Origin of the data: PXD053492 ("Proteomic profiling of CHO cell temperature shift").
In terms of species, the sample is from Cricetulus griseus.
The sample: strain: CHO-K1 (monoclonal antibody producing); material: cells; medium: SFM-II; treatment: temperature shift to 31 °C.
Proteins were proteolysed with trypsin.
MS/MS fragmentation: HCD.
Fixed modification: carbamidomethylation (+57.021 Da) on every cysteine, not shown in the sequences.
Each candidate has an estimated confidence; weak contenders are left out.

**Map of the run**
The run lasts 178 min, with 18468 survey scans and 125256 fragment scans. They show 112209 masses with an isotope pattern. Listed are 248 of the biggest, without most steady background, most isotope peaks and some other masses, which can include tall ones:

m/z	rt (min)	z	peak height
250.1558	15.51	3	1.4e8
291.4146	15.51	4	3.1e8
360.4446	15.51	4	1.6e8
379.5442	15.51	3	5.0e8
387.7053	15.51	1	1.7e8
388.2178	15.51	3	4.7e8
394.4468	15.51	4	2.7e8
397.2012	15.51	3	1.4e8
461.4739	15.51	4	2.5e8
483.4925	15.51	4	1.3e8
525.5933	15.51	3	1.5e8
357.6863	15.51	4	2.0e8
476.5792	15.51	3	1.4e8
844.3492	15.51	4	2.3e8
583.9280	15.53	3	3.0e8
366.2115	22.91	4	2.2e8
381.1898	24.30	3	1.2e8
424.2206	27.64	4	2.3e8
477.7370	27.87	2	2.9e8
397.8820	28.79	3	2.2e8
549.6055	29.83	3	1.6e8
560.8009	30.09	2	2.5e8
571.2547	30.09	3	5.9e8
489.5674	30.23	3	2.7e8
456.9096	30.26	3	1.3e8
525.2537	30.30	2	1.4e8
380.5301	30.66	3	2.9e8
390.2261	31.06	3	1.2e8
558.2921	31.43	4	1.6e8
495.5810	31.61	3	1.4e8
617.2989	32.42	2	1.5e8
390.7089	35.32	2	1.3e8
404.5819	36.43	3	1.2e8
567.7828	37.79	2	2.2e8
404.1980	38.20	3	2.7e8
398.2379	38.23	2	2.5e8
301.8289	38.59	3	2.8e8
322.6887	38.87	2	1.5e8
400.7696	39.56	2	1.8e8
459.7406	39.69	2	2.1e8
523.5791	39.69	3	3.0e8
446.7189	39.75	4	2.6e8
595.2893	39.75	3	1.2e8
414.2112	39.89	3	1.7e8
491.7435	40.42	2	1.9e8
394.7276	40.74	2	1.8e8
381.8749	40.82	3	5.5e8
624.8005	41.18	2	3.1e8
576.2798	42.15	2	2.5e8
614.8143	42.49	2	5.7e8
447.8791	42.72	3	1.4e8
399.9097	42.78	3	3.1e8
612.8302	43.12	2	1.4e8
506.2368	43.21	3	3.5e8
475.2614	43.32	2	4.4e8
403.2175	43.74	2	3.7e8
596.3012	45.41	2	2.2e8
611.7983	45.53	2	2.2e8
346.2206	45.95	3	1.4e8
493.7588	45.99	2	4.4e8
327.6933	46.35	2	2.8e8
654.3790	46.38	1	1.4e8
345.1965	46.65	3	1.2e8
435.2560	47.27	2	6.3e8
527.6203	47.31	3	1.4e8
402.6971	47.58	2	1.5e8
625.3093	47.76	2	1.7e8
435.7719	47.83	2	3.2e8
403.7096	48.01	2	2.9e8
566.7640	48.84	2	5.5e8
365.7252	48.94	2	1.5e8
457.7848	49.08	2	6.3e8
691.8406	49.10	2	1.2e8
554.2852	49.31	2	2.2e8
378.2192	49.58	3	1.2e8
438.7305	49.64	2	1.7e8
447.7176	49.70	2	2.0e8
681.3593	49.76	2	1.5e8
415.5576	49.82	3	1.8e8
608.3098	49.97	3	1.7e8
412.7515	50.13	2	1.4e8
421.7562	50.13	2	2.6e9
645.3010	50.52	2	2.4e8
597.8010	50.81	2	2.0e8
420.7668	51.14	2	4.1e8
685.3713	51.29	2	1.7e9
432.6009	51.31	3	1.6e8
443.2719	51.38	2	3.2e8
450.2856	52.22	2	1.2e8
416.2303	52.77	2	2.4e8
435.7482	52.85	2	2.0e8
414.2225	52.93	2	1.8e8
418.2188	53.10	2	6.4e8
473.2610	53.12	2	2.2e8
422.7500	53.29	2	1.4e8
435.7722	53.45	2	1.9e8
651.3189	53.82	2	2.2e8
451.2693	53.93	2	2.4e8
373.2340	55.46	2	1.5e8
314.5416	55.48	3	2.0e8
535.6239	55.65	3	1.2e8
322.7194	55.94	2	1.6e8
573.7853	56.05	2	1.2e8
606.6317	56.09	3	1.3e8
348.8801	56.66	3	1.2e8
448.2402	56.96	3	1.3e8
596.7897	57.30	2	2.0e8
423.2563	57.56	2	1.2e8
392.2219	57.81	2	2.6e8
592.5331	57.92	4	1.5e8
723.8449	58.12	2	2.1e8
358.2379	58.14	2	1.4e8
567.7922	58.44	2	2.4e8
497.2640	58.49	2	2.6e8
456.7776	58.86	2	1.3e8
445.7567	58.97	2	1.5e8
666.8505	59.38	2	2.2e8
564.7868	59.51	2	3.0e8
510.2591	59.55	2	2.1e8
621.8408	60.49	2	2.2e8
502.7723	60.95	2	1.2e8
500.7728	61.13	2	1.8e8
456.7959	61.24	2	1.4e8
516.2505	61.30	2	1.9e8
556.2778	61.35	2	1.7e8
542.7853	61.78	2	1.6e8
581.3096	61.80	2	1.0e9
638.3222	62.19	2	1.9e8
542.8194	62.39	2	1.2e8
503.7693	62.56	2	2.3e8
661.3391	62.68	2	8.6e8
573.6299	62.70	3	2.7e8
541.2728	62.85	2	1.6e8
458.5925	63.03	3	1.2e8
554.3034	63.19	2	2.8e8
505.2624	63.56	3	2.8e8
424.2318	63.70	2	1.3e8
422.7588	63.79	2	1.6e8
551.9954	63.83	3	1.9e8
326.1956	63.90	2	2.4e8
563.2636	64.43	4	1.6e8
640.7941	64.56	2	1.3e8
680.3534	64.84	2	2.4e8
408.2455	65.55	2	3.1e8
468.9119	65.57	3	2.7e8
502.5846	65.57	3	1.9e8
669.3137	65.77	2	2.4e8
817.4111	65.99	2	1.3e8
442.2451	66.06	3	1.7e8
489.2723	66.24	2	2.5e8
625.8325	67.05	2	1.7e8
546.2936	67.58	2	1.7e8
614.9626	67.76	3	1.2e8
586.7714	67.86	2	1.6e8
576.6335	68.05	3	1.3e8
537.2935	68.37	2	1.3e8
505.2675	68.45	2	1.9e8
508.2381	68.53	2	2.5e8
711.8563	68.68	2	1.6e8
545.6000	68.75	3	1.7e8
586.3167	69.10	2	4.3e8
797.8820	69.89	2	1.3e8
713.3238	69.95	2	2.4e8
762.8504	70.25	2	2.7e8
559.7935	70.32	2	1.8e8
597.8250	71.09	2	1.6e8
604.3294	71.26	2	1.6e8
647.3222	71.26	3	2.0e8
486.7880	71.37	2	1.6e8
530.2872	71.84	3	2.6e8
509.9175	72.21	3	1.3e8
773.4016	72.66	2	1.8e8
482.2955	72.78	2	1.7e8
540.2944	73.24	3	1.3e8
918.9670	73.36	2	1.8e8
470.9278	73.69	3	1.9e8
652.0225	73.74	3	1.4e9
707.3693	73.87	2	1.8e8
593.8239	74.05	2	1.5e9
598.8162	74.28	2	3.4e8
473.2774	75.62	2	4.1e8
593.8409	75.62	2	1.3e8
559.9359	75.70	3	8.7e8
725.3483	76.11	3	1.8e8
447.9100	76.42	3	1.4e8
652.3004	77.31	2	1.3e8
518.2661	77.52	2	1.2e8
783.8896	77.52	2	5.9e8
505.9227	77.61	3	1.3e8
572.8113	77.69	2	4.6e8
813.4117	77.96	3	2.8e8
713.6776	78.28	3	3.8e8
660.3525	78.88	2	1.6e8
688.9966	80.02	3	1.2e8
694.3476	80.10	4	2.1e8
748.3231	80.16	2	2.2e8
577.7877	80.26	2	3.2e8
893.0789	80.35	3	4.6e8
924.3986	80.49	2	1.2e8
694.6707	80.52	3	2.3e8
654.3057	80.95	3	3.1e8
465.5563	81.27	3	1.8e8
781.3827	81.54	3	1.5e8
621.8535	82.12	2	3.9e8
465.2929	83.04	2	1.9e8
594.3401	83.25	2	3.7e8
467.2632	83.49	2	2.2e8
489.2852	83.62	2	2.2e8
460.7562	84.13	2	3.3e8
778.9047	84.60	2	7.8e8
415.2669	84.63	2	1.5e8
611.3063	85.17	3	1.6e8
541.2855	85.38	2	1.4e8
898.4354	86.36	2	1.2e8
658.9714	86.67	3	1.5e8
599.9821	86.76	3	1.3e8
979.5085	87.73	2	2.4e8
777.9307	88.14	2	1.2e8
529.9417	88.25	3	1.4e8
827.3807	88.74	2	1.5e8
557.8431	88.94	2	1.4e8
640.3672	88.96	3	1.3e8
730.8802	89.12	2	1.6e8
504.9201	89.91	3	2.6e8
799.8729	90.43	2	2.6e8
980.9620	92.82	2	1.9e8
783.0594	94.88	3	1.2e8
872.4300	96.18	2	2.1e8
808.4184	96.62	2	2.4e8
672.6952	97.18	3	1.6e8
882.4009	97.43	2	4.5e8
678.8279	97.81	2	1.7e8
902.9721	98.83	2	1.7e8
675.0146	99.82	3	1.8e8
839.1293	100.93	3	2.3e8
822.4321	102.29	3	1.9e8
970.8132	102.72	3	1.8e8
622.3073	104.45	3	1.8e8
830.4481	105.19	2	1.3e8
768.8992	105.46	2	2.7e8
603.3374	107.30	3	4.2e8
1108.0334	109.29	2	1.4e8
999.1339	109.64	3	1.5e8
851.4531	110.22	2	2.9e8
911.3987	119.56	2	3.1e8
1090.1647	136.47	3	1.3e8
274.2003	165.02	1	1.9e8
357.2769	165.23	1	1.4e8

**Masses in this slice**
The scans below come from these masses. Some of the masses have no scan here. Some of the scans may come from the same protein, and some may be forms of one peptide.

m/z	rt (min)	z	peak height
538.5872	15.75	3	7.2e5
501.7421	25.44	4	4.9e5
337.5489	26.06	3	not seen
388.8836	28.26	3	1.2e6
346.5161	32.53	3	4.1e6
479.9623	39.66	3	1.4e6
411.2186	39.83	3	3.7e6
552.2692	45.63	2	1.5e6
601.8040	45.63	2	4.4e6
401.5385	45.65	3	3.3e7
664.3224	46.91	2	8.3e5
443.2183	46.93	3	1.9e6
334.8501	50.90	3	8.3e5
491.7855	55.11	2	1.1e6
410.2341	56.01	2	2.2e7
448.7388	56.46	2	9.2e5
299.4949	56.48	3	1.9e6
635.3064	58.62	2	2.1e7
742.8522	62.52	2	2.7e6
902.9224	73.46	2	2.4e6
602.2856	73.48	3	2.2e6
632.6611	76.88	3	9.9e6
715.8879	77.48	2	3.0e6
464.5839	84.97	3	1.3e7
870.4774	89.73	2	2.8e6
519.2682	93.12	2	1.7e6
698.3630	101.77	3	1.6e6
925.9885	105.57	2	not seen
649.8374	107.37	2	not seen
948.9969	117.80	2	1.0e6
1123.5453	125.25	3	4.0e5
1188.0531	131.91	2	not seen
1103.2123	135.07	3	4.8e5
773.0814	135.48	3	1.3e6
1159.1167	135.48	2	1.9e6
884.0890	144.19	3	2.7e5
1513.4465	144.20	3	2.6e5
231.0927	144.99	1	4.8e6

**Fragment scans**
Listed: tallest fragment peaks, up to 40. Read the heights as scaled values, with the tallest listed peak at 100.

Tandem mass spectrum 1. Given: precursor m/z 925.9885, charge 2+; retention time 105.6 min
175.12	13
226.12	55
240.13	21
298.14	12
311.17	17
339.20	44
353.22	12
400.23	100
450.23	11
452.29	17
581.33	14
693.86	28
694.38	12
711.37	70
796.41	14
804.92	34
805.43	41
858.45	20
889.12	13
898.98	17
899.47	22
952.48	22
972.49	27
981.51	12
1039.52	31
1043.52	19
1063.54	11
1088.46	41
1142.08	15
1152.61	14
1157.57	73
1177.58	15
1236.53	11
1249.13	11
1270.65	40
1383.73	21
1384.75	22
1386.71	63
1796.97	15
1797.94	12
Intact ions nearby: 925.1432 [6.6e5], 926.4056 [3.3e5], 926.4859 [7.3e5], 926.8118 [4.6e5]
Matches:
1. ELPQLINANFPVDPQR (high, 99%)
Explained peaks: 175.12: y1, 400.23: y3, 711.37: y6, 858.45: y7, 972.49: y8, 1043.52: y9, 1157.57: y10, 1270.65: y11, 1383.73: y12, 804.92: y14(2+), 581.33: b5, 796.41: y14-17(2+), 450.23: b4-18, 226.12: internal PQ, 339.20: internal LPQ, 452.29: internal LPQL, 805.43: y14(2+) M+1, 1384.75: y12 M+1

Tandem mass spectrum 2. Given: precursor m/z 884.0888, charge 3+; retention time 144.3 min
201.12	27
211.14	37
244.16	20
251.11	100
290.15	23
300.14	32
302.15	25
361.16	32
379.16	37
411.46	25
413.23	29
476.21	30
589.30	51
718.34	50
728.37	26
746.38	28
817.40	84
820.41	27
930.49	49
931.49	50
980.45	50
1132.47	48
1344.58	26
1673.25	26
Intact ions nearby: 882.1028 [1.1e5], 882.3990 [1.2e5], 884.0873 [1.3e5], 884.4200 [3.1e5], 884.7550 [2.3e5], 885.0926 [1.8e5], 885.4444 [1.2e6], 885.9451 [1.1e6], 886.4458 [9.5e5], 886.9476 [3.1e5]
Matches:
1. AFADALEVIPMALSENSGMNPIQTM (fairly high, 90%)
Explained peaks: 251.11: y2, 379.16: y3, 290.15: b3, 476.21: b5, 589.30: b6, 718.34: b7, 817.40: b8, 930.49: b9, 361.16: y3-18, 201.12: internal LS, 211.14: internal IP, 931.49: b9 M+1

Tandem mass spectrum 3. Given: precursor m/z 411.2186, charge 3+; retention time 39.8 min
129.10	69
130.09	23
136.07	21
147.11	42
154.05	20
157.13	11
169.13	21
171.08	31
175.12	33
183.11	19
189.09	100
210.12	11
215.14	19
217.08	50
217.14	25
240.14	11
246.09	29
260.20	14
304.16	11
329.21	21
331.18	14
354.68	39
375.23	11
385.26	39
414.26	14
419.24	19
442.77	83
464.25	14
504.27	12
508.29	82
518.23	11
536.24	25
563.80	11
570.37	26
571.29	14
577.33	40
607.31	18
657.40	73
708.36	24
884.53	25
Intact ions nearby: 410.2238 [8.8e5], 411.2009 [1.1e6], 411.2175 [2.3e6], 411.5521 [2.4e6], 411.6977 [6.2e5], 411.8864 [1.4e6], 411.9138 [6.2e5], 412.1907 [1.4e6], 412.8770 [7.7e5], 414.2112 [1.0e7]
Matches:
1. SEMGGLSGKPLR (high, 99%)
Explained peaks: 175.12: y1, 385.26: y3, 570.37: y5, 657.40: y6, 329.21: y6(2+), 414.26: y8(2+), 884.53: y9, 442.77: y9(2+), 508.29: y10(2+), 217.08: b2, 563.80: y11-18(2+), 189.09: a2, 246.09: internal MGG

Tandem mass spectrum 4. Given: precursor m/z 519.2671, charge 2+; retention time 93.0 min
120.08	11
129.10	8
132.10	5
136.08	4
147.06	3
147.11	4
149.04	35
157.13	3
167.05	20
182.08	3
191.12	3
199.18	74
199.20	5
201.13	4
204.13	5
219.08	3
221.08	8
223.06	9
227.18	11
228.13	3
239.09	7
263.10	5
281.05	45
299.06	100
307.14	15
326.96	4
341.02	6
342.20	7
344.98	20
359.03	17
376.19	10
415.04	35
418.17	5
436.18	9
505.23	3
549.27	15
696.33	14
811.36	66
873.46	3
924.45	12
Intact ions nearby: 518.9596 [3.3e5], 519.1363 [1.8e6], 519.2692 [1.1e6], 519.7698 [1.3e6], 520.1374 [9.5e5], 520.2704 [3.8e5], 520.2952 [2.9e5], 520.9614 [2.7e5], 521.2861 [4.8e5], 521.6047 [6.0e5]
Matches:
1. LLDPESAHR (medium, 70%)
Explained peaks: 696.33: y6, 811.36: y7, 924.45: y8, 227.18: b2, 342.20: b3, 199.18: a2

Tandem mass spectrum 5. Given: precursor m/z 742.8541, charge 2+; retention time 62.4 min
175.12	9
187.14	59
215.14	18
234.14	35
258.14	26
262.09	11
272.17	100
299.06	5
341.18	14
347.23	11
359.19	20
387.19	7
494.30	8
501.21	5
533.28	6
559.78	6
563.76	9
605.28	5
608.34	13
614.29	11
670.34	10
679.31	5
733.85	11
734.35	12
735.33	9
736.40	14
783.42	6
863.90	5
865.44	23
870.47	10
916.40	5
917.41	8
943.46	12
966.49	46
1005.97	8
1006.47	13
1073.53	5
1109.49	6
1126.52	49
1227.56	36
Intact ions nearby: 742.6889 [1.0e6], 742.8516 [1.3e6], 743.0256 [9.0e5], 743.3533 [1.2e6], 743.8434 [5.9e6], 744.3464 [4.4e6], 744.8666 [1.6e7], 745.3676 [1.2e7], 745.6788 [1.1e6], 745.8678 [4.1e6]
Matches:
1. SGLTCTEQNFISK (high, 99%)
Explained peaks: 234.14: y2, 347.23: y3, 494.30: y4, 608.34: y5, 736.40: y6, 865.44: y7, 966.49: y8, 1126.52: y9, 563.76: y9(2+), 1227.56: y10, 614.29: y10(2+), 258.14: b3, 359.19: b4, 1109.49: y9-17, 605.28: y10-18(2+), 341.18: b4-18, 501.21: b5-18, 733.85: precursor-18(2+), 187.14: internal LT-28, 215.14: internal LT, 262.09: internal TC, 734.35: precursor-18(2+) M+1

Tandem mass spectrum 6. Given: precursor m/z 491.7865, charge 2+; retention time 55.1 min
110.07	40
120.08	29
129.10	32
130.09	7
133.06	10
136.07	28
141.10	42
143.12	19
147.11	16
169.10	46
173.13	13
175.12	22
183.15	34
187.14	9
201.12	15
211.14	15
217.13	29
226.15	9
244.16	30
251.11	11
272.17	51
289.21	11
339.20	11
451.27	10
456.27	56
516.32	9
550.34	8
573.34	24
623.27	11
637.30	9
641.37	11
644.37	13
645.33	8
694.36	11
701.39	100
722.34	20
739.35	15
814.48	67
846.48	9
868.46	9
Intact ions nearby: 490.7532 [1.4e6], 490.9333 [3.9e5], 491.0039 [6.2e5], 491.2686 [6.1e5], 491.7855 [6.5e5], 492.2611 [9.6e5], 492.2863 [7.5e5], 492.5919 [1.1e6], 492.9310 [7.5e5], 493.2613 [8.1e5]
Matches:
1. APLGAGVIER (high, 99%)
Explained peaks: 175.12: y1, 516.32: y4, 573.34: y5, 644.37: y6, 701.39: y7, 814.48: y8, 456.27: y9(2+), 169.10: b2, 339.20: b4, 141.10: a2, 183.15: internal PL-28, 211.14: internal PL

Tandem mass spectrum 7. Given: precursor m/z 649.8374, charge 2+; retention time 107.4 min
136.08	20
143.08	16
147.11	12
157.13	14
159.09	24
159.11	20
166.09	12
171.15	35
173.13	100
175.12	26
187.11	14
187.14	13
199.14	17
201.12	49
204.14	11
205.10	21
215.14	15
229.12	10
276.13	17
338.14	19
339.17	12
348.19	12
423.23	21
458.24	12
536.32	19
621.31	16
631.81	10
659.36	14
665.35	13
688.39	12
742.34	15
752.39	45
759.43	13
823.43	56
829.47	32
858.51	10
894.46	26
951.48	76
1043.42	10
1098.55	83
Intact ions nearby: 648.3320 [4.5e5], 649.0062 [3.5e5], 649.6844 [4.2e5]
Matches:
1. SIFGAASELFTR (high, 99%)
Explained peaks: 175.12: y1, 423.23: y3, 536.32: y4, 665.35: y5, 752.39: y6, 823.43: y7, 894.46: y8, 951.48: y9, 1098.55: y10, 201.12: b2, 348.19: b3, 458.24: b5-18, 173.13: a2, 143.08: internal AA, 205.10: internal FG, 276.13: internal FGA

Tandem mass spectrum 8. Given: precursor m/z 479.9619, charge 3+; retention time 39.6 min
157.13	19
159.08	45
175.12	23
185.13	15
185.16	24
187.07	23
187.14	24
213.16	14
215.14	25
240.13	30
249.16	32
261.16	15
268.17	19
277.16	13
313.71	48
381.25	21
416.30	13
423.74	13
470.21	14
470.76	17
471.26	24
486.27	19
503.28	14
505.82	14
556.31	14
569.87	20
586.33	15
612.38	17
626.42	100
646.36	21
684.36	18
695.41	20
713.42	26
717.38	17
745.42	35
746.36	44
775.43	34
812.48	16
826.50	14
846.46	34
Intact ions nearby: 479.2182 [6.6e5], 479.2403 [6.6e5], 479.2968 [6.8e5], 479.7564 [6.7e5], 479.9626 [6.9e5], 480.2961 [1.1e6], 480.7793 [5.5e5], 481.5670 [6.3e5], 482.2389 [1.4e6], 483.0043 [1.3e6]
Matches:
1. DALKGAQKPAVLVK (fairly high, 90%)
Explained peaks: 626.42: y6, 313.71: y6(2+), 505.82: y10(2+), 569.87: y11(2+), 187.07: b2, 556.31: b6, 684.36: b7, 159.08: a2, 268.17: internal PAV, 381.25: internal PAVL

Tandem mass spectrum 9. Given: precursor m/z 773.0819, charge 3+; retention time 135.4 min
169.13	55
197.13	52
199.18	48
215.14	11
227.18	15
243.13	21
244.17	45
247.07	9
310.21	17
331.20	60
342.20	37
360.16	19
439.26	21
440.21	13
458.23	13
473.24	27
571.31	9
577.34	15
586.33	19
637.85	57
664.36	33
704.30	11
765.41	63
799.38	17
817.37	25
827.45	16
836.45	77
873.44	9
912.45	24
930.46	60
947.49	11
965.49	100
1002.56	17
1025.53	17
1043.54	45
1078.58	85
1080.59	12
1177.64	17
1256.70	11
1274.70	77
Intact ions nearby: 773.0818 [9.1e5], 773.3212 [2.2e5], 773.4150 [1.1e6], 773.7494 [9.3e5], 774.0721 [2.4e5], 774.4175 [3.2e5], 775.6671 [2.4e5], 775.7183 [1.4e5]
Matches:
1. LIDMLSEAGLPVIEATSFVSPK (high, 99%)
Explained peaks: 244.17: y2, 331.20: y3, 577.34: y5, 664.36: y6, 765.41: y7, 836.45: y8, 965.49: y9, 1078.58: y10, 1177.64: y11, 1274.70: y12, 637.85: y12(2+), 227.18: b2, 342.20: b3, 473.24: b4, 586.33: b5, 873.44: b8, 930.46: b9, 1043.54: b10, 1256.70: y12-18, 912.45: b9-18, 1025.53: b10-18, 199.18: a2, 169.13: internal PV-28, 197.13: internal PV, 215.14: internal IE-28, 243.13: internal IE, 247.07: internal DM, 310.21: internal LPV, 360.16: internal IDM, 439.26: internal PVIE

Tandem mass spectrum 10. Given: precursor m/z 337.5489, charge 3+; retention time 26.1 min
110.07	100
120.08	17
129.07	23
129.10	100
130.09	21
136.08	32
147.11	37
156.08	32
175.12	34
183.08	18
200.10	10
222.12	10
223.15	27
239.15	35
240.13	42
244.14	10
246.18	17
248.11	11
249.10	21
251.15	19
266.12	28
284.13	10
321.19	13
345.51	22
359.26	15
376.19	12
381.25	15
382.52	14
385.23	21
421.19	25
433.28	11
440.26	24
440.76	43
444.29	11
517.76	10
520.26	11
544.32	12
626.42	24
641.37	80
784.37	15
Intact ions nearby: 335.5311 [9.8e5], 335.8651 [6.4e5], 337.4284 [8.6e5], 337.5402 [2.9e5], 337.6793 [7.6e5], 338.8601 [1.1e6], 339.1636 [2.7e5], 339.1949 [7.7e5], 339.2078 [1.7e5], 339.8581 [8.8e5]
Matches:
1. GAQKPAVLVK (fairly high, 90%)
Explained peaks: 147.11: y1, 246.18: y2, 359.26: y3, 626.42: y6, 129.07: b2, 129.10: y1-18, 130.09: y1-17

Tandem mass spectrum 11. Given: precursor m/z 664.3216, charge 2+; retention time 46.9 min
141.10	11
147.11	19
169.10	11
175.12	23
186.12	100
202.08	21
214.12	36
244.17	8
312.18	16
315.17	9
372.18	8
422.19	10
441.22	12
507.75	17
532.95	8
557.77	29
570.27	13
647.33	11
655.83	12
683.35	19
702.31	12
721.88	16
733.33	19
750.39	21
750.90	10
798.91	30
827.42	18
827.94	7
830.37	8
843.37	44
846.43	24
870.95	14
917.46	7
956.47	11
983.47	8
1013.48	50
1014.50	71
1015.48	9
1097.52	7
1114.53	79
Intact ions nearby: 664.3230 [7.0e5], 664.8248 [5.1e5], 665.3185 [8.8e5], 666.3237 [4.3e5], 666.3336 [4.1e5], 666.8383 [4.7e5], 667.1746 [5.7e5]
Matches:
1. NVTGLCLEEHR (high, 99%)
Explained peaks: 175.12: y1, 312.18: y2, 441.22: y3, 570.27: y4, 683.35: y5, 843.37: y6, 422.19: y6(2+), 956.47: y7, 1013.48: y8, 1114.53: y9, 557.77: y9(2+), 214.12: b2, 315.17: b3, 372.18: b4, 1097.52: y9-17, 186.12: a2

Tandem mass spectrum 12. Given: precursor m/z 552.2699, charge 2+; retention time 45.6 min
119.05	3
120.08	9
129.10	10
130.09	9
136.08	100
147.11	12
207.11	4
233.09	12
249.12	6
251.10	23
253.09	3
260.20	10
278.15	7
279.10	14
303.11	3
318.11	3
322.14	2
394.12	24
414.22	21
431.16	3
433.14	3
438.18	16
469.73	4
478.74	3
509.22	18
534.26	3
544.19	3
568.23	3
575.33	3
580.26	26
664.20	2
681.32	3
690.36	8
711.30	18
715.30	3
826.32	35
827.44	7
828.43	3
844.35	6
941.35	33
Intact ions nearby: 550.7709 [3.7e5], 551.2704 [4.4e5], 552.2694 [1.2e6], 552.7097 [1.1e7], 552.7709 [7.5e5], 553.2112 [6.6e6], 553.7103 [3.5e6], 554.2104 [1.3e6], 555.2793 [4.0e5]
Matches:
1. FEHDSVELK (high, 99%)
Explained peaks: 147.11: y1, 260.20: y2, 575.33: y5, 690.36: y6, 827.44: y7, 414.22: y7(2+), 478.74: y8(2+), 715.30: b6, 844.35: b7, 129.10: y1-18, 130.09: y1-17, 469.73: y8-18(2+), 826.32: b7-18, 249.12: a2, 120.08: immonium F

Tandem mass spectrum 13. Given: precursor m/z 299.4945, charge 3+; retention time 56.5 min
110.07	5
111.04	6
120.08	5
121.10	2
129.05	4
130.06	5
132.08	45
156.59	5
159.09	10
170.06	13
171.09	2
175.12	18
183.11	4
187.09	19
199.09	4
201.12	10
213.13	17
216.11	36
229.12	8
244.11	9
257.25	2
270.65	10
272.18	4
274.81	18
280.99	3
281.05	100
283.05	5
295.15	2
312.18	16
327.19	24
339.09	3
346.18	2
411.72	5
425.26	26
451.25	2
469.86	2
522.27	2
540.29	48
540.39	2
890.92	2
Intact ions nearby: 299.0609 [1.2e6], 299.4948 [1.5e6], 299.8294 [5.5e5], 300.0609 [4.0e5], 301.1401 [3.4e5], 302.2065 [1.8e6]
Matches:
1. GWIDLHR (high, 99%)
Explained peaks: 175.12: y1, 312.18: y2, 156.59: y2(2+), 425.26: y3, 213.13: y3(2+), 540.29: y4, 270.65: y4(2+), 327.19: y5(2+), 244.11: b2, 295.15: y2-17, 522.27: y4-18, 411.72: y6-17(2+), 216.11: a2, 201.12: internal ID-28, 229.12: internal ID, 110.07: immonium H, 159.09: immonium W

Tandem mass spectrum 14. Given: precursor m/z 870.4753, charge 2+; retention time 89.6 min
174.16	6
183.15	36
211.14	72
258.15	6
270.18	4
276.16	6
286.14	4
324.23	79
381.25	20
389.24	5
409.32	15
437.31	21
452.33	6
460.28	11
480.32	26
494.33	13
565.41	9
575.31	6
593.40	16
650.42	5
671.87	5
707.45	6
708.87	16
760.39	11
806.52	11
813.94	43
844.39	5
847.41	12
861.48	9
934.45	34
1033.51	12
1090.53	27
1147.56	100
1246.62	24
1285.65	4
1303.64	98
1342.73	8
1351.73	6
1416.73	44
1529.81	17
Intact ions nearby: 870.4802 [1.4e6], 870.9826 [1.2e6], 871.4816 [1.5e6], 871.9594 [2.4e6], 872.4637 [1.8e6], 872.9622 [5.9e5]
Matches:
1. IPIIGVGGVSSGQDALEK (high, 99%)
Explained peaks: 276.16: y2, 389.24: y3, 460.28: y4, 575.31: y5, 760.39: y7, 847.41: y8, 934.45: y9, 1033.51: y10, 1090.53: y11, 1147.56: y12, 1246.62: y13, 1303.64: y14, 1416.73: y15, 708.87: y15(2+), 1529.81: y16, 813.94: y17(2+), 211.14: b2, 324.23: b3, 437.31: b4, 494.33: b5, 593.40: b6, 650.42: b7, 707.45: b8, 806.52: b9, 1351.73: b15, 258.15: y2-18, 1285.65: y14-18, 183.15: a2, 409.32: a4, 565.41: a6, 861.48: precursor-18(2+), 270.18: internal IGV, 381.25: internal PIIG, 480.32: internal PIIGV

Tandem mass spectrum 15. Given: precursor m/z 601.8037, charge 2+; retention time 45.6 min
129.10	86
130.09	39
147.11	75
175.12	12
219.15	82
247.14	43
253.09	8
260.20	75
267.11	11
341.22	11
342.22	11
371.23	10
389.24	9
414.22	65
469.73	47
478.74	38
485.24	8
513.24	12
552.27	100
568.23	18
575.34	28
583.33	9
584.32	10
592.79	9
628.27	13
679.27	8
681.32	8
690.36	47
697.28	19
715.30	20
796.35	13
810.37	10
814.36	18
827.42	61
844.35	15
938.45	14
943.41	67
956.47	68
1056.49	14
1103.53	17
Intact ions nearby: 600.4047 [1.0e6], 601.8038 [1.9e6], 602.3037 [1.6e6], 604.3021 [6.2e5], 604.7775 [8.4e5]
Relative to scan 12, this peptide measures about 99.07 Da heavier. The two peak together, so the shorter may have broken off the longer in the ion source. Recurring here: that scan's y1, y2, y5, y6, y7, y7(2+) and y8(2+). Shifted by that mass: that scan's b6 to 814.36 (b7 here), b7 to 943.41 (b8 here).
Matches:
1. VFEHDSVELK (high, 99%)
Explained peaks: 147.11: y1, 260.20: y2, 389.24: y3, 575.34: y5, 690.36: y6, 827.42: y7, 414.22: y7(2+), 956.47: y8, 478.74: y8(2+), 1103.53: y9, 552.27: y9(2+), 247.14: b2, 513.24: b4, 628.27: b5, 715.30: b6, 814.36: b7, 943.41: b8, 1056.49: b9, 129.10: y1-18, 130.09: y1-17, 371.23: y3-18, 938.45: y8-18, 469.73: y8-18(2+), 796.35: b7-18, 219.15: a2, 253.09: internal HD, 267.11: internal EH

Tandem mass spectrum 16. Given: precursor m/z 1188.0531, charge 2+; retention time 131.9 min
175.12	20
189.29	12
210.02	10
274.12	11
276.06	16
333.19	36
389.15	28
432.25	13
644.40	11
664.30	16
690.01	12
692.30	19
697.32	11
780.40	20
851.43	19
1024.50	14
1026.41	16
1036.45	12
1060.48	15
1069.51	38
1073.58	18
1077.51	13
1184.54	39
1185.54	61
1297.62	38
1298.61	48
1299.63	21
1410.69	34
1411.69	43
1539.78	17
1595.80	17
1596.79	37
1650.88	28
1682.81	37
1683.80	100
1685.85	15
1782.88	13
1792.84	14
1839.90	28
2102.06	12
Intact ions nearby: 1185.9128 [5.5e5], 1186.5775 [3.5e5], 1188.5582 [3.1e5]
Matches: unknown
Seems to contain ions of: LCDFGVSGQLIDSMANSFVGTR, 2+, precursor 1187.55. Ions: 175.12: y1, 274.12: b2, 333.19: y3, 389.15: b3, 692.30: b6, 780.40: y7, 851.43: y8, 1069.51: y10, 1077.51: b10, 1184.54: y11, 1297.62: y12, 1682.81: y16

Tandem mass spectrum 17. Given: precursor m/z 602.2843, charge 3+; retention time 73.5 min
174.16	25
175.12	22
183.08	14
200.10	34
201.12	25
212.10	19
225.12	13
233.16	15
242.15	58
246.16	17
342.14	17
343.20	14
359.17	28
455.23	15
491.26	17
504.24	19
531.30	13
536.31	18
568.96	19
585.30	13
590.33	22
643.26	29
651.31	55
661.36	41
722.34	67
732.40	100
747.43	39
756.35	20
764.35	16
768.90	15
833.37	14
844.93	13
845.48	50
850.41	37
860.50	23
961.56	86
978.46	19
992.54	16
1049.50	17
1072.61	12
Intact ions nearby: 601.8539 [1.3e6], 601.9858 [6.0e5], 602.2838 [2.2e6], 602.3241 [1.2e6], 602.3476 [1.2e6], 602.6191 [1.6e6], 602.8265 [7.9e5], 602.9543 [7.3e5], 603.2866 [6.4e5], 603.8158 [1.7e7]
Matches:
1. AQQEDAIAQQAFEEAR (high, 99%)
Explained peaks: 175.12: y1, 246.16: y2, 504.24: y4, 651.31: y5, 722.34: y6, 850.41: y7, 978.46: y8, 1049.50: y9, 200.10: b2, 643.26: b6, 756.35: b7, 833.37: y7-17, 183.08: b2-17
Likely also present: NPFLAAVTTNR, 2+, precursor 602.33. Ions: 212.10: b2, 359.17: b3, 491.26: y4, 590.33: y5, 661.36: y6, 732.40: y7, 845.48: y8

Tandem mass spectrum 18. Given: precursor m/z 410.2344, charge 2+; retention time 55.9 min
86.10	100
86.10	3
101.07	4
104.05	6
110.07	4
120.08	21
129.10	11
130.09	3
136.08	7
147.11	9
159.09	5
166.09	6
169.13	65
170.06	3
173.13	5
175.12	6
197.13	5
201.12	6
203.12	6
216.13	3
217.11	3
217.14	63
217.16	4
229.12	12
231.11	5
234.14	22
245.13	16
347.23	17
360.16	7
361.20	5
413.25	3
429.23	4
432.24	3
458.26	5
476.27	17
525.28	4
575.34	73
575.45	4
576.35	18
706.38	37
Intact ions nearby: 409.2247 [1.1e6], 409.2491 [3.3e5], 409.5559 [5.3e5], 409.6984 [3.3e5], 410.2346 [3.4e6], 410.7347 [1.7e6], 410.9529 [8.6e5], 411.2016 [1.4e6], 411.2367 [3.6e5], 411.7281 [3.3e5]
Matches:
1. LMVELSK (fairly high, 95%)
Explained peaks: 147.11: y1, 234.14: y2, 347.23: y3, 476.27: y4, 575.34: y5, 706.38: y6, 245.13: b2, 129.10: y1-18, 130.09: y1-17, 216.13: y2-18, 458.26: y4-18, 217.14: a2, 173.13: internal LS-28, 201.12: internal LS, 203.12: internal MV-28, 229.12: internal VE, 231.11: internal MV, 360.16: internal MVE, 429.23: internal VELS, 86.10: immonium L/I, 104.05: immonium M

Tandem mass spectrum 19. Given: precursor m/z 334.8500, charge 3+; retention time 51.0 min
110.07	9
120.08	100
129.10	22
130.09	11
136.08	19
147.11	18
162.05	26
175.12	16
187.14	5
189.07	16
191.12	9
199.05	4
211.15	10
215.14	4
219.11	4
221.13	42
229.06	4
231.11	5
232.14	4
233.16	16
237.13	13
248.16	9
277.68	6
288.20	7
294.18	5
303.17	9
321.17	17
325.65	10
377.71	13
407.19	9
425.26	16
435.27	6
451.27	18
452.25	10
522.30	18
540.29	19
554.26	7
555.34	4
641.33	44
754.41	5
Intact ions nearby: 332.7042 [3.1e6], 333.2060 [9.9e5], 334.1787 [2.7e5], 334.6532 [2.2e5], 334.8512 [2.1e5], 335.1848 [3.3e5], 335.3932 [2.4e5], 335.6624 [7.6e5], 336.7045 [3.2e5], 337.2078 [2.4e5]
Matches:
1. TFITDHIR (high, 99%)
Explained peaks: 175.12: y1, 288.20: y2, 425.26: y3, 540.29: y4, 641.33: y5, 321.17: y5(2+), 754.41: y6, 377.71: y6(2+), 231.11: b2-18, 221.13: a2, 187.14: internal IT-28, 215.14: internal IT, 110.07: immonium H, 120.08: immonium F

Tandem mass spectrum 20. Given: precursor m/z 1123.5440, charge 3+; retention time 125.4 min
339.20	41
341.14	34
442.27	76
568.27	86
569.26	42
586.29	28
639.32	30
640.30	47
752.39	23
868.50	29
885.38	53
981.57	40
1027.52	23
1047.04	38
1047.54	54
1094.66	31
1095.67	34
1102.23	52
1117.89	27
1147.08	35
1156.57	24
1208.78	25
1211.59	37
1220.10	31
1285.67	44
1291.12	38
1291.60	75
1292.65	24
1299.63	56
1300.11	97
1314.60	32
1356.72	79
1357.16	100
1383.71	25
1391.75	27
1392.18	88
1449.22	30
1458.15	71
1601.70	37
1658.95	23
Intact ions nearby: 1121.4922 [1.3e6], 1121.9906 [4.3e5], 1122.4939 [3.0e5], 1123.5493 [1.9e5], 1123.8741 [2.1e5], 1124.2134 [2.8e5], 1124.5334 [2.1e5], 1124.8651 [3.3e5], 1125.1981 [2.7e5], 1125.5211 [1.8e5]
Matches:
1. ETGANLAICQW[Dioxidation]GFDDEANHLLLQNALPAVR (low, 40%)
Explained peaks: 442.27: y4, 868.50: y8, 981.57: y9, 1094.66: y10, 1658.95: y15, 1047.04: y19(2+), 1220.10: y21(2+), 1300.11: y22(2+), 1392.18: y24(2+), 586.29: b6, 1147.08: y20-18(2+), 1211.59: y21-17(2+), 1291.12: y22-18(2+), 1291.60: y22-17(2+), 341.14: b4-18, 568.27: b6-18, 569.26: b6-17, 639.32: b7-18, 640.30: b7-17, 752.39: b8-18, 1047.54: y19(2+) M+1, 1095.67: y10 M+1

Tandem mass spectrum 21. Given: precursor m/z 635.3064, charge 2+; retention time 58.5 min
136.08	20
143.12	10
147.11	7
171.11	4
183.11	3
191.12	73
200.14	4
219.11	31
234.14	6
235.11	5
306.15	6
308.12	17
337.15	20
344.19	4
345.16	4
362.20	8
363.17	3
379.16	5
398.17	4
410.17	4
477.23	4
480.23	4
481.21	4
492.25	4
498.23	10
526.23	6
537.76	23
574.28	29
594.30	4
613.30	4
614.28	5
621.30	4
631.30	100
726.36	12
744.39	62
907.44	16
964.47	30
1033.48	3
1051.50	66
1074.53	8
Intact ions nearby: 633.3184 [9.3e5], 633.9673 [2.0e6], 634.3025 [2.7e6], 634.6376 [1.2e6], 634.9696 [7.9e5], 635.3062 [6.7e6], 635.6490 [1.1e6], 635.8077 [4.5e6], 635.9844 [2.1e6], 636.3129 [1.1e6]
Matches:
1. AFSGYLGPDQSK (high, 99%)
Explained peaks: 147.11: y1, 234.14: y2, 362.20: y3, 477.23: y4, 574.28: y5, 631.30: y6, 744.39: y7, 907.44: y8, 964.47: y9, 1051.50: y10, 219.11: b2, 306.15: b3, 363.17: b4, 526.23: b5, 344.19: y3-18, 613.30: y6-18, 614.28: y6-17, 621.30: b6-18, 191.12: a2, 498.23: a5, 143.12: internal LG-28, 171.11: internal LG, 235.11: internal FS, 308.12: internal SGY, 398.17: internal GPDQ, 136.08: immonium Y

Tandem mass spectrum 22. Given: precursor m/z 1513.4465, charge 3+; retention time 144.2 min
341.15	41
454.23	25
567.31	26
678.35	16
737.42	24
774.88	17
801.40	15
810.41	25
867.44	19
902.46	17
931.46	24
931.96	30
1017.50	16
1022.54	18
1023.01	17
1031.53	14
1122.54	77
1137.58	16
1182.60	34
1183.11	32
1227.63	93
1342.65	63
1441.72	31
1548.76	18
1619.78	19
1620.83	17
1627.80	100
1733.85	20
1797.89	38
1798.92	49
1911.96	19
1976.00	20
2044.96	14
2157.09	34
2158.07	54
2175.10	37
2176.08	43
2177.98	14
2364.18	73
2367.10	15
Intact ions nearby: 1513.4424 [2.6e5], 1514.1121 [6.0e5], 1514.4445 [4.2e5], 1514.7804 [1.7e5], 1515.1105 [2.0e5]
Matches:
1. VVHQDVDLTDPSLEALEISIPQDILGIWVDPIDSTYQYIK (fairly high, 90%)
Explained peaks: 902.46: y7, 1017.50: y8, 1227.63: y10, 1342.65: y11, 1441.72: y12, 1627.80: y13, 1797.89: y15, 2364.18: y20, 1182.60: y20(2+), 678.35: b6, 1122.54: b10, 1548.76: b14, 774.88: b14(2+), 1619.78: b15, 810.41: b15(2+), 931.46: b17(2+), 1031.53: b19(2+), 2175.10: b20, 801.40: b15-18(2+), 1023.01: b19-17(2+), 2157.09: b20-18, 2158.07: b20-17, 341.15: internal PQD, 454.23: internal IPQD, 567.31: internal PQDIL, 931.96: b17(2+) M+1

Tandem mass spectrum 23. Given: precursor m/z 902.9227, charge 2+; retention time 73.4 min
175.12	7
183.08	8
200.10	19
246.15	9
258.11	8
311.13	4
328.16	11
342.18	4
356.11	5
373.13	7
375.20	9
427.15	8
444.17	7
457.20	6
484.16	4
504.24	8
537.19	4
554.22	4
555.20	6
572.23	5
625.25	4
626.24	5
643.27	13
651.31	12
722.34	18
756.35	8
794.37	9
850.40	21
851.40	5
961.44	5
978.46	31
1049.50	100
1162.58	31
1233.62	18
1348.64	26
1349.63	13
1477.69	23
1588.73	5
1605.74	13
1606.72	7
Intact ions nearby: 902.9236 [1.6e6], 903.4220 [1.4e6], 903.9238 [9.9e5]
The same neutral mass as scan 17, at another charge and at about the same time. Recurring here: scan 17's y1, y2, y4, y5, y6, y7, y8 and y9.
Matches:
1. AQQEDAIAQQAFEEAR (high, 99%)
Explained peaks: 175.12: y1, 246.15: y2, 375.20: y3, 504.24: y4, 651.31: y5, 722.34: y6, 850.40: y7, 978.46: y8, 1049.50: y9, 1162.58: y10, 1233.62: y11, 1348.64: y12, 1477.69: y13, 1605.74: y14, 200.10: b2, 328.16: b3, 457.20: b4, 572.23: b5, 643.27: b6, 756.35: b7, 961.44: y8-17, 1588.73: y14-17, 794.37: y14-18(2+), 183.08: b2-17, 311.13: b3-17, 554.22: b5-18, 555.20: b5-17, 625.25: b6-18, 626.24: b6-17, 258.11: internal QE, 373.13: internal QED, 444.17: internal QEDA

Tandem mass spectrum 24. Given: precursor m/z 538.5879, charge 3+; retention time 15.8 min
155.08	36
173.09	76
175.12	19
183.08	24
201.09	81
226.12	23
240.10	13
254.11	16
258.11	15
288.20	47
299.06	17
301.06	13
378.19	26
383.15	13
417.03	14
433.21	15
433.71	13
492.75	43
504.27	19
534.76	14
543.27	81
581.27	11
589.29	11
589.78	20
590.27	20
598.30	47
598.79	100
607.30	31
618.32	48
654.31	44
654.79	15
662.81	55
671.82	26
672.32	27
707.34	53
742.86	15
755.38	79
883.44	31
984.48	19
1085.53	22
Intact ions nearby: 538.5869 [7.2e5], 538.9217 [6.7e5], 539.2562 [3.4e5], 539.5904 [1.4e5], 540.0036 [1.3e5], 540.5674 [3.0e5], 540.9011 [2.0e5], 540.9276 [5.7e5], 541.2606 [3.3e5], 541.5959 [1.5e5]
Matches:
1. EAAEQTTQHNSELR (high, 99%)
Explained peaks: 175.12: y1, 288.20: y2, 504.27: y4, 618.32: y5, 755.38: y6, 378.19: y6(2+), 883.44: y7, 984.48: y8, 492.75: y8(2+), 1085.53: y9, 543.27: y9(2+), 607.30: y10(2+), 671.82: y11(2+), 707.34: y12(2+), 742.86: y13(2+), 201.09: b2, 433.21: y7-18(2+), 433.71: y7-17(2+), 534.76: y9-17(2+), 598.30: y10-18(2+), 598.79: y10-17(2+), 662.81: y11-18(2+), 183.08: b2-18, 254.11: b3-18, 383.15: b4-18, 173.09: a2, 240.10: internal EQ-18, 258.11: internal EQ, 672.32: y11(2+) M+1

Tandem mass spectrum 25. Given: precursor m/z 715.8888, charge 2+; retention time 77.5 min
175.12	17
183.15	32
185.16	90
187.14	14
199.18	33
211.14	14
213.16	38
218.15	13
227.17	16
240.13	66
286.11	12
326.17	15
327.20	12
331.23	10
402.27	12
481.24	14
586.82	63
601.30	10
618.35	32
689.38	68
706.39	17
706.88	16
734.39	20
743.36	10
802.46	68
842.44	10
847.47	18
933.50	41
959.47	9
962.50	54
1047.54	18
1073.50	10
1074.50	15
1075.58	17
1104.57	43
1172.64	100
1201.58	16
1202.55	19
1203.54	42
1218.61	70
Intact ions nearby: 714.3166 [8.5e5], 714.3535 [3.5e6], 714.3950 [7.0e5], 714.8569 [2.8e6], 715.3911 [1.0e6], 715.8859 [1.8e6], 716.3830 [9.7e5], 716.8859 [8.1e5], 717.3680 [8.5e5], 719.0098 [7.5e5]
Matches:
1. VLNGNMLASEALAK (high, 99%)
Explained peaks: 218.15: y2, 331.23: y3, 402.27: y4, 618.35: y6, 689.38: y7, 802.46: y8, 933.50: y9, 1047.54: y10, 1104.57: y11, 1218.61: y12, 213.16: b2, 327.20: b3, 1201.58: y12-17, 481.24: b5-17, 185.16: a2, 706.88: precursor-18(2+), 286.11: internal NGN
Likely also present: EKPIDLQNFGLR, 2+, precursor 715.39. Ions: 175.12: y1, 734.39: y6, 847.47: y7, 962.50: y8, 1075.58: y9, 1172.64: y10

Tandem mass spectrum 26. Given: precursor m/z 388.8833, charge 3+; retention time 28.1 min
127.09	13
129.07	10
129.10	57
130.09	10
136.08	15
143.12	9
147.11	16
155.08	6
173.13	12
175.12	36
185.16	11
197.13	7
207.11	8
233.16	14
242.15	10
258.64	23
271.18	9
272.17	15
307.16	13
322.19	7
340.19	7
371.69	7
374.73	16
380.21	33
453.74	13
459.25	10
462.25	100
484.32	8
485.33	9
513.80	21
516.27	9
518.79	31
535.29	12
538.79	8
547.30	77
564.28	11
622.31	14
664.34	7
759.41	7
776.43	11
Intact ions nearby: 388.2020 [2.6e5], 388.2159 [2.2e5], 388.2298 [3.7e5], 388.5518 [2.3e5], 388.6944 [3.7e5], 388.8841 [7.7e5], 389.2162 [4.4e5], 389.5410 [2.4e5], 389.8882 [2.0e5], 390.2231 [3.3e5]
Matches:
1. AGLFPNHRPR (high, 99%)
Explained peaks: 175.12: y1, 272.17: y2, 340.19: y5(2+), 776.43: y6, 462.25: y7(2+), 518.79: y8(2+), 547.30: y9(2+), 129.07: b2, 242.15: b3, 759.41: y6-17, 380.21: y6-17(2+), 453.74: y7-17(2+), 538.79: y9-17(2+)

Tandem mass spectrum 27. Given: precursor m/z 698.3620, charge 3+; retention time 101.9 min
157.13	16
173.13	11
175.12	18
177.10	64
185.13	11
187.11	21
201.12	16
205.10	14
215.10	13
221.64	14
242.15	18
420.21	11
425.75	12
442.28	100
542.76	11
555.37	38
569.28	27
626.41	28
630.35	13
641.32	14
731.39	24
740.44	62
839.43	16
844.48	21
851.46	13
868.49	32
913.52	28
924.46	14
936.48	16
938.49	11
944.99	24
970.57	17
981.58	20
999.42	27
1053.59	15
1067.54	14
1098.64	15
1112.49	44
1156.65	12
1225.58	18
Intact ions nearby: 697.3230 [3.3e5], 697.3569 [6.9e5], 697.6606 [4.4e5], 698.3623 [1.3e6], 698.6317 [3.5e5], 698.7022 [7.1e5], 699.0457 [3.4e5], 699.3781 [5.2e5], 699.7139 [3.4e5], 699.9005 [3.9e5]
Matches:
1. GFDDEANHLLLQNALPAVR (high, 99%)
Explained peaks: 175.12: y1, 442.28: y4, 221.64: y4(2+), 555.37: y5, 626.41: y6, 740.44: y7, 868.49: y8, 981.58: y9, 944.99: y17(2+), 205.10: b2, 999.42: b9, 1112.49: b10, 1225.58: b11, 851.46: y8-17, 936.48: y17-17(2+), 177.10: a2, 157.13: internal AL-28, 185.13: internal AL, 242.15: internal LQ

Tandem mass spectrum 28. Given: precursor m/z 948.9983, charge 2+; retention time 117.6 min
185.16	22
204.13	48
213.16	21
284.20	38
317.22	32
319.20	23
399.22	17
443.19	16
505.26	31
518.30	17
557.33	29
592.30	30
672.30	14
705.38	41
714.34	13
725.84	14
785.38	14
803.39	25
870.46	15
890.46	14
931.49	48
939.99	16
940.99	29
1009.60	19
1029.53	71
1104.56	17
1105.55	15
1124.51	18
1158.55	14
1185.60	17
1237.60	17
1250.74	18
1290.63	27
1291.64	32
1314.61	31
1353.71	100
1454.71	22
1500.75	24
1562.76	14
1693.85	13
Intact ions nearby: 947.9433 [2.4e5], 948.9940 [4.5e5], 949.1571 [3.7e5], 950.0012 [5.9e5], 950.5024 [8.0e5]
Matches:
1. GTNDMQLQHVIETLIGK (fairly high, 90%)
Explained peaks: 204.13: y2, 317.22: y3, 1009.60: y9, 1250.74: y11, 1124.51: b10, 1237.60: b11, 1693.85: b15, 725.84: b13-17(2+), 1562.76: b14-18, 939.99: precursor-18(2+), 284.20: internal LIG

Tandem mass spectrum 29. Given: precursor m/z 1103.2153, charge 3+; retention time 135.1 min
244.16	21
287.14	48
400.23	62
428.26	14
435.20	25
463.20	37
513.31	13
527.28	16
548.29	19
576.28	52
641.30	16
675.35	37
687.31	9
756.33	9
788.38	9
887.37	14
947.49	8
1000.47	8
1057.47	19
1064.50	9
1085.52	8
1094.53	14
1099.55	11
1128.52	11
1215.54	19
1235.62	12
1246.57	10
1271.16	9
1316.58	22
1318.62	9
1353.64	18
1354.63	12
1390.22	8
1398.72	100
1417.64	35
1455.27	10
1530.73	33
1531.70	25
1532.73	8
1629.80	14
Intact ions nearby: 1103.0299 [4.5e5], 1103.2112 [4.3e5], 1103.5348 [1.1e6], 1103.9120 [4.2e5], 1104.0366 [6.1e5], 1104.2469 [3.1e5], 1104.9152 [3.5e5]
Matches:
1. ITDNDIQSLVLEIEGTNVSTTYITCPADPK (low, 60%)
Explained peaks: 244.16: y2, 527.28: y5, 687.31: y6, 1064.50: y9, 1353.64: y12, 1099.55: b10

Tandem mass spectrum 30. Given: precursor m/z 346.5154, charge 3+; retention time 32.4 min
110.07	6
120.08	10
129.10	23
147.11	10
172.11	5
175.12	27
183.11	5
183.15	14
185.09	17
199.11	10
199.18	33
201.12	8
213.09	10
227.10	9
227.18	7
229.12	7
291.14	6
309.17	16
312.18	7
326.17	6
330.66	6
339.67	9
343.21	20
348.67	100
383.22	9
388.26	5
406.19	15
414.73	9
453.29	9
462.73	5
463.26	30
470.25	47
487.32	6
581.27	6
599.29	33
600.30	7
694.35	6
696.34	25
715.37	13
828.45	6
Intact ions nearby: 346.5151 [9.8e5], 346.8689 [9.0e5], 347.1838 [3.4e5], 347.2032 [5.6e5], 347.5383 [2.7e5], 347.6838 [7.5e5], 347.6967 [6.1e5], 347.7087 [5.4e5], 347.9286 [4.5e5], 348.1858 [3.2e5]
Matches:
1. LLDPESAHR (high, 99%)
Explained peaks: 175.12: y1, 312.18: y2, 383.22: y3, 470.25: y4, 599.29: y5, 696.34: y6, 348.67: y6(2+), 406.19: y7(2+), 462.73: y8(2+), 227.18: b2, 291.14: y5-18(2+), 339.67: y6-18(2+), 199.18: a2, 185.09: internal DP-28, 199.11: internal PE-28, 201.12: internal LD-28, 213.09: internal DP, 227.10: internal PE, 229.12: internal LD, 326.17: internal LDP, 110.07: immonium H

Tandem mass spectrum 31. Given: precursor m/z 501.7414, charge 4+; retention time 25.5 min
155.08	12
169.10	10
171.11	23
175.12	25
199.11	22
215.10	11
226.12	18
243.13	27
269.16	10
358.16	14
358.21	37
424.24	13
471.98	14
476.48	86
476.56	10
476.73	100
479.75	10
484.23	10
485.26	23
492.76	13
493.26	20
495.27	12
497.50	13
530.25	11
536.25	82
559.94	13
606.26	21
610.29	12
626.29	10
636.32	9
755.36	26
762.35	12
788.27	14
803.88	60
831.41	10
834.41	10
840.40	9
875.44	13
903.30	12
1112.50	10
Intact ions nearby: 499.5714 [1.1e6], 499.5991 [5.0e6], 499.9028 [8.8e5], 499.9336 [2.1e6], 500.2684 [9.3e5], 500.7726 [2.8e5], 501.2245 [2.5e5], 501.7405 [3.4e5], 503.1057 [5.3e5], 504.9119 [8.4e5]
Matches:
1. TPGAAPGTNREDQVDHPGGK (fairly high, 90%)
Explained peaks: 358.21: y4, 610.29: y6, 476.73: y9(2+), 803.88: y15(2+), 536.25: y15(3+), 559.94: y16(3+), 476.48: y19(4+), 199.11: b2, 495.27: b6, 755.36: b15(2+), 171.11: a2, 497.50: precursor-17(4+), 155.08: internal PG, 169.10: internal AP, 215.10: internal VD, 226.12: internal PGA

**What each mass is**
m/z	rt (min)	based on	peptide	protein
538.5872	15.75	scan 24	EAAEQTTQHNSELR	Gcc2
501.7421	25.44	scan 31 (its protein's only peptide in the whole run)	TPGAAPGTNREDQVDHPGGK	CUNH6orf47 (rests on one peptide)
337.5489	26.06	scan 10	GAQKPAVLVK	Dhodh
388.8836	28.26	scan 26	AGLFPNHRPR	Large ribosomal subunit protein mL66 (A0A9J7EYW3)
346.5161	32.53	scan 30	LLDPESAHR	Dhodh
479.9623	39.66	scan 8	DALKGAQKPAVLVK	Dhodh
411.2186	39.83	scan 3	SEMGGLSGKPLR	Dhodh
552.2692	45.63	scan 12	FEHDSVELK	S-formylglutathione hydrolase (A0A8C2MAB2)
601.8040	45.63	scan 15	VFEHDSVELK	S-formylglutathione hydrolase (A0A8C2MAB2)
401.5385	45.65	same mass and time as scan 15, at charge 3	VFEHDSVELK	S-formylglutathione hydrolase (A0A8C2MAB2)
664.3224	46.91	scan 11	NVTGLCLEEHR	Large ribosomal subunit protein mL66 (A0A9J7EYW3)
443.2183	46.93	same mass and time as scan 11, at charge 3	NVTGLCLEEHR	Large ribosomal subunit protein mL66 (A0A9J7EYW3)
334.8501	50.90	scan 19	TFITDHIR	S-formylglutathione hydrolase (A0A8C2MAB2)
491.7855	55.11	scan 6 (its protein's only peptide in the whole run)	APLGAGVIER	Lysmd2 (rests on one peptide)
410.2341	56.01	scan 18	LMVELSK	Cct5
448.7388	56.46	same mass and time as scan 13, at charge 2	GWIDLHR	Cbfb
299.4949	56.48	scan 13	GWIDLHR	Cbfb
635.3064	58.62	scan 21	AFSGYLGPDQSK	S-formylglutathione hydrolase (A0A8C2MAB2)
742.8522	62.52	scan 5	SGLTCTEQNFISK	S-formylglutathione hydrolase (A0A8C2MAB2)
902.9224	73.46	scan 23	AQQEDAIAQQAFEEAR	Cbfb
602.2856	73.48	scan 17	AQQEDAIAQQAFEEAR	Cbfb
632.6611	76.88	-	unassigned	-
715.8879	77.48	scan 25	VLNGNMLASEALAK	Inositol polyphosphate 1-phosphatase (A0A9J7FBF3)
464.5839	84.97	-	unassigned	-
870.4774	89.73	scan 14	IPIIGVGGVSSGQDALEK	Dhodh
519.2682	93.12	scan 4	LLDPESAHR (uncertain)	Dhodh, if the peptide is right
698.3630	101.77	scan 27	GFDDEANHLLLQNALPAVR	Cct5
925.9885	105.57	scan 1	ELPQLINANFPVDPQR	S-formylglutathione hydrolase (A0A8C2MAB2)
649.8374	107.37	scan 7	SIFGAASELFTR	Hmgcl
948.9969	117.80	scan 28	GTNDMQLQHVIETLIGK	Cct5
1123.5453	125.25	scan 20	ETGANLAICQW[Dioxidation]GFDDEANHLLLQNALPAVR (only a guess)	Cct5, if the peptide is right
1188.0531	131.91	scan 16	unassigned	-
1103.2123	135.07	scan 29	ITDNDIQSLVLEIEGTNVSTTYITCPADPK (uncertain)	UPF0468 protein C16orf80-like (G3I2X1), if the peptide is right
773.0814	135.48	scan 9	LIDMLSEAGLPVIEATSFVSPK	Hmgcl
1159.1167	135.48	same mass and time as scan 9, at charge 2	LIDMLSEAGLPVIEATSFVSPK	Hmgcl
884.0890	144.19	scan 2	AFADALEVIPMALSENSGMNPIQTM	Cct5
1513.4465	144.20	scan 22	VVHQDVDLTDPSLEALEISIPQDILGIWVDPIDSTYQYIK	Inositol polyphosphate 1-phosphatase (A0A9J7FBF3)
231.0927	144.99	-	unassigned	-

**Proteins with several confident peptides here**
- Scans 1, 5, 12, 15, 19 and 21: 6 peptides of S-formylglutathione hydrolase (A0A8C2MAB2). These scans cover residues 28-37, 62-74, 137-152, 197-208 and 277-284 of its 292 residues.
- Scans 2, 18, 27 and 28: 4 peptides of T-complex protein 1 subunit epsilon (Cct5, G3H7K5). These scans cover residues 90-96, 305-323, 450-474 and 497-513 of its 541 residues. Scan 20 may belong here too.
- Scans 3, 8, 10, 14 and 30: 5 peptides of Dihydroorotate dehydrogenase (quinone), mitochondrial (Dhodh, G3HAH3). These scans cover residues 48-56, 241-254, 298-309 and 327-344 of its 395 residues. Scan 4 may belong here too.
- Scans 7 and 9: 2 peptides of Hydroxymethylglutaryl-CoA lyase, mitochondrial (Hmgcl, A0A9J7FCZ1). These scans cover residues 68-89 and 134-145 of its 334 residues.
- Scans 11 and 26: 2 peptides of Large ribosomal subunit protein mL66 (LOC113832540, A0A9J7EYW3). These scans cover residues 103-113 and 125-134 of its 196 residues.
- Scans 13, 17 and 23: 2 peptides of Core-binding factor subunit beta (Cbfb, A0A9J7JG61). These scans cover residues 112-118 and 132-147 of its 187 residues.
- Scans 22 and 25: 2 peptides of Inositol polyphosphate 1-phosphatase (LOC100755639, A0A9J7FBF3). These scans cover residues 110-163 of its 397 residues.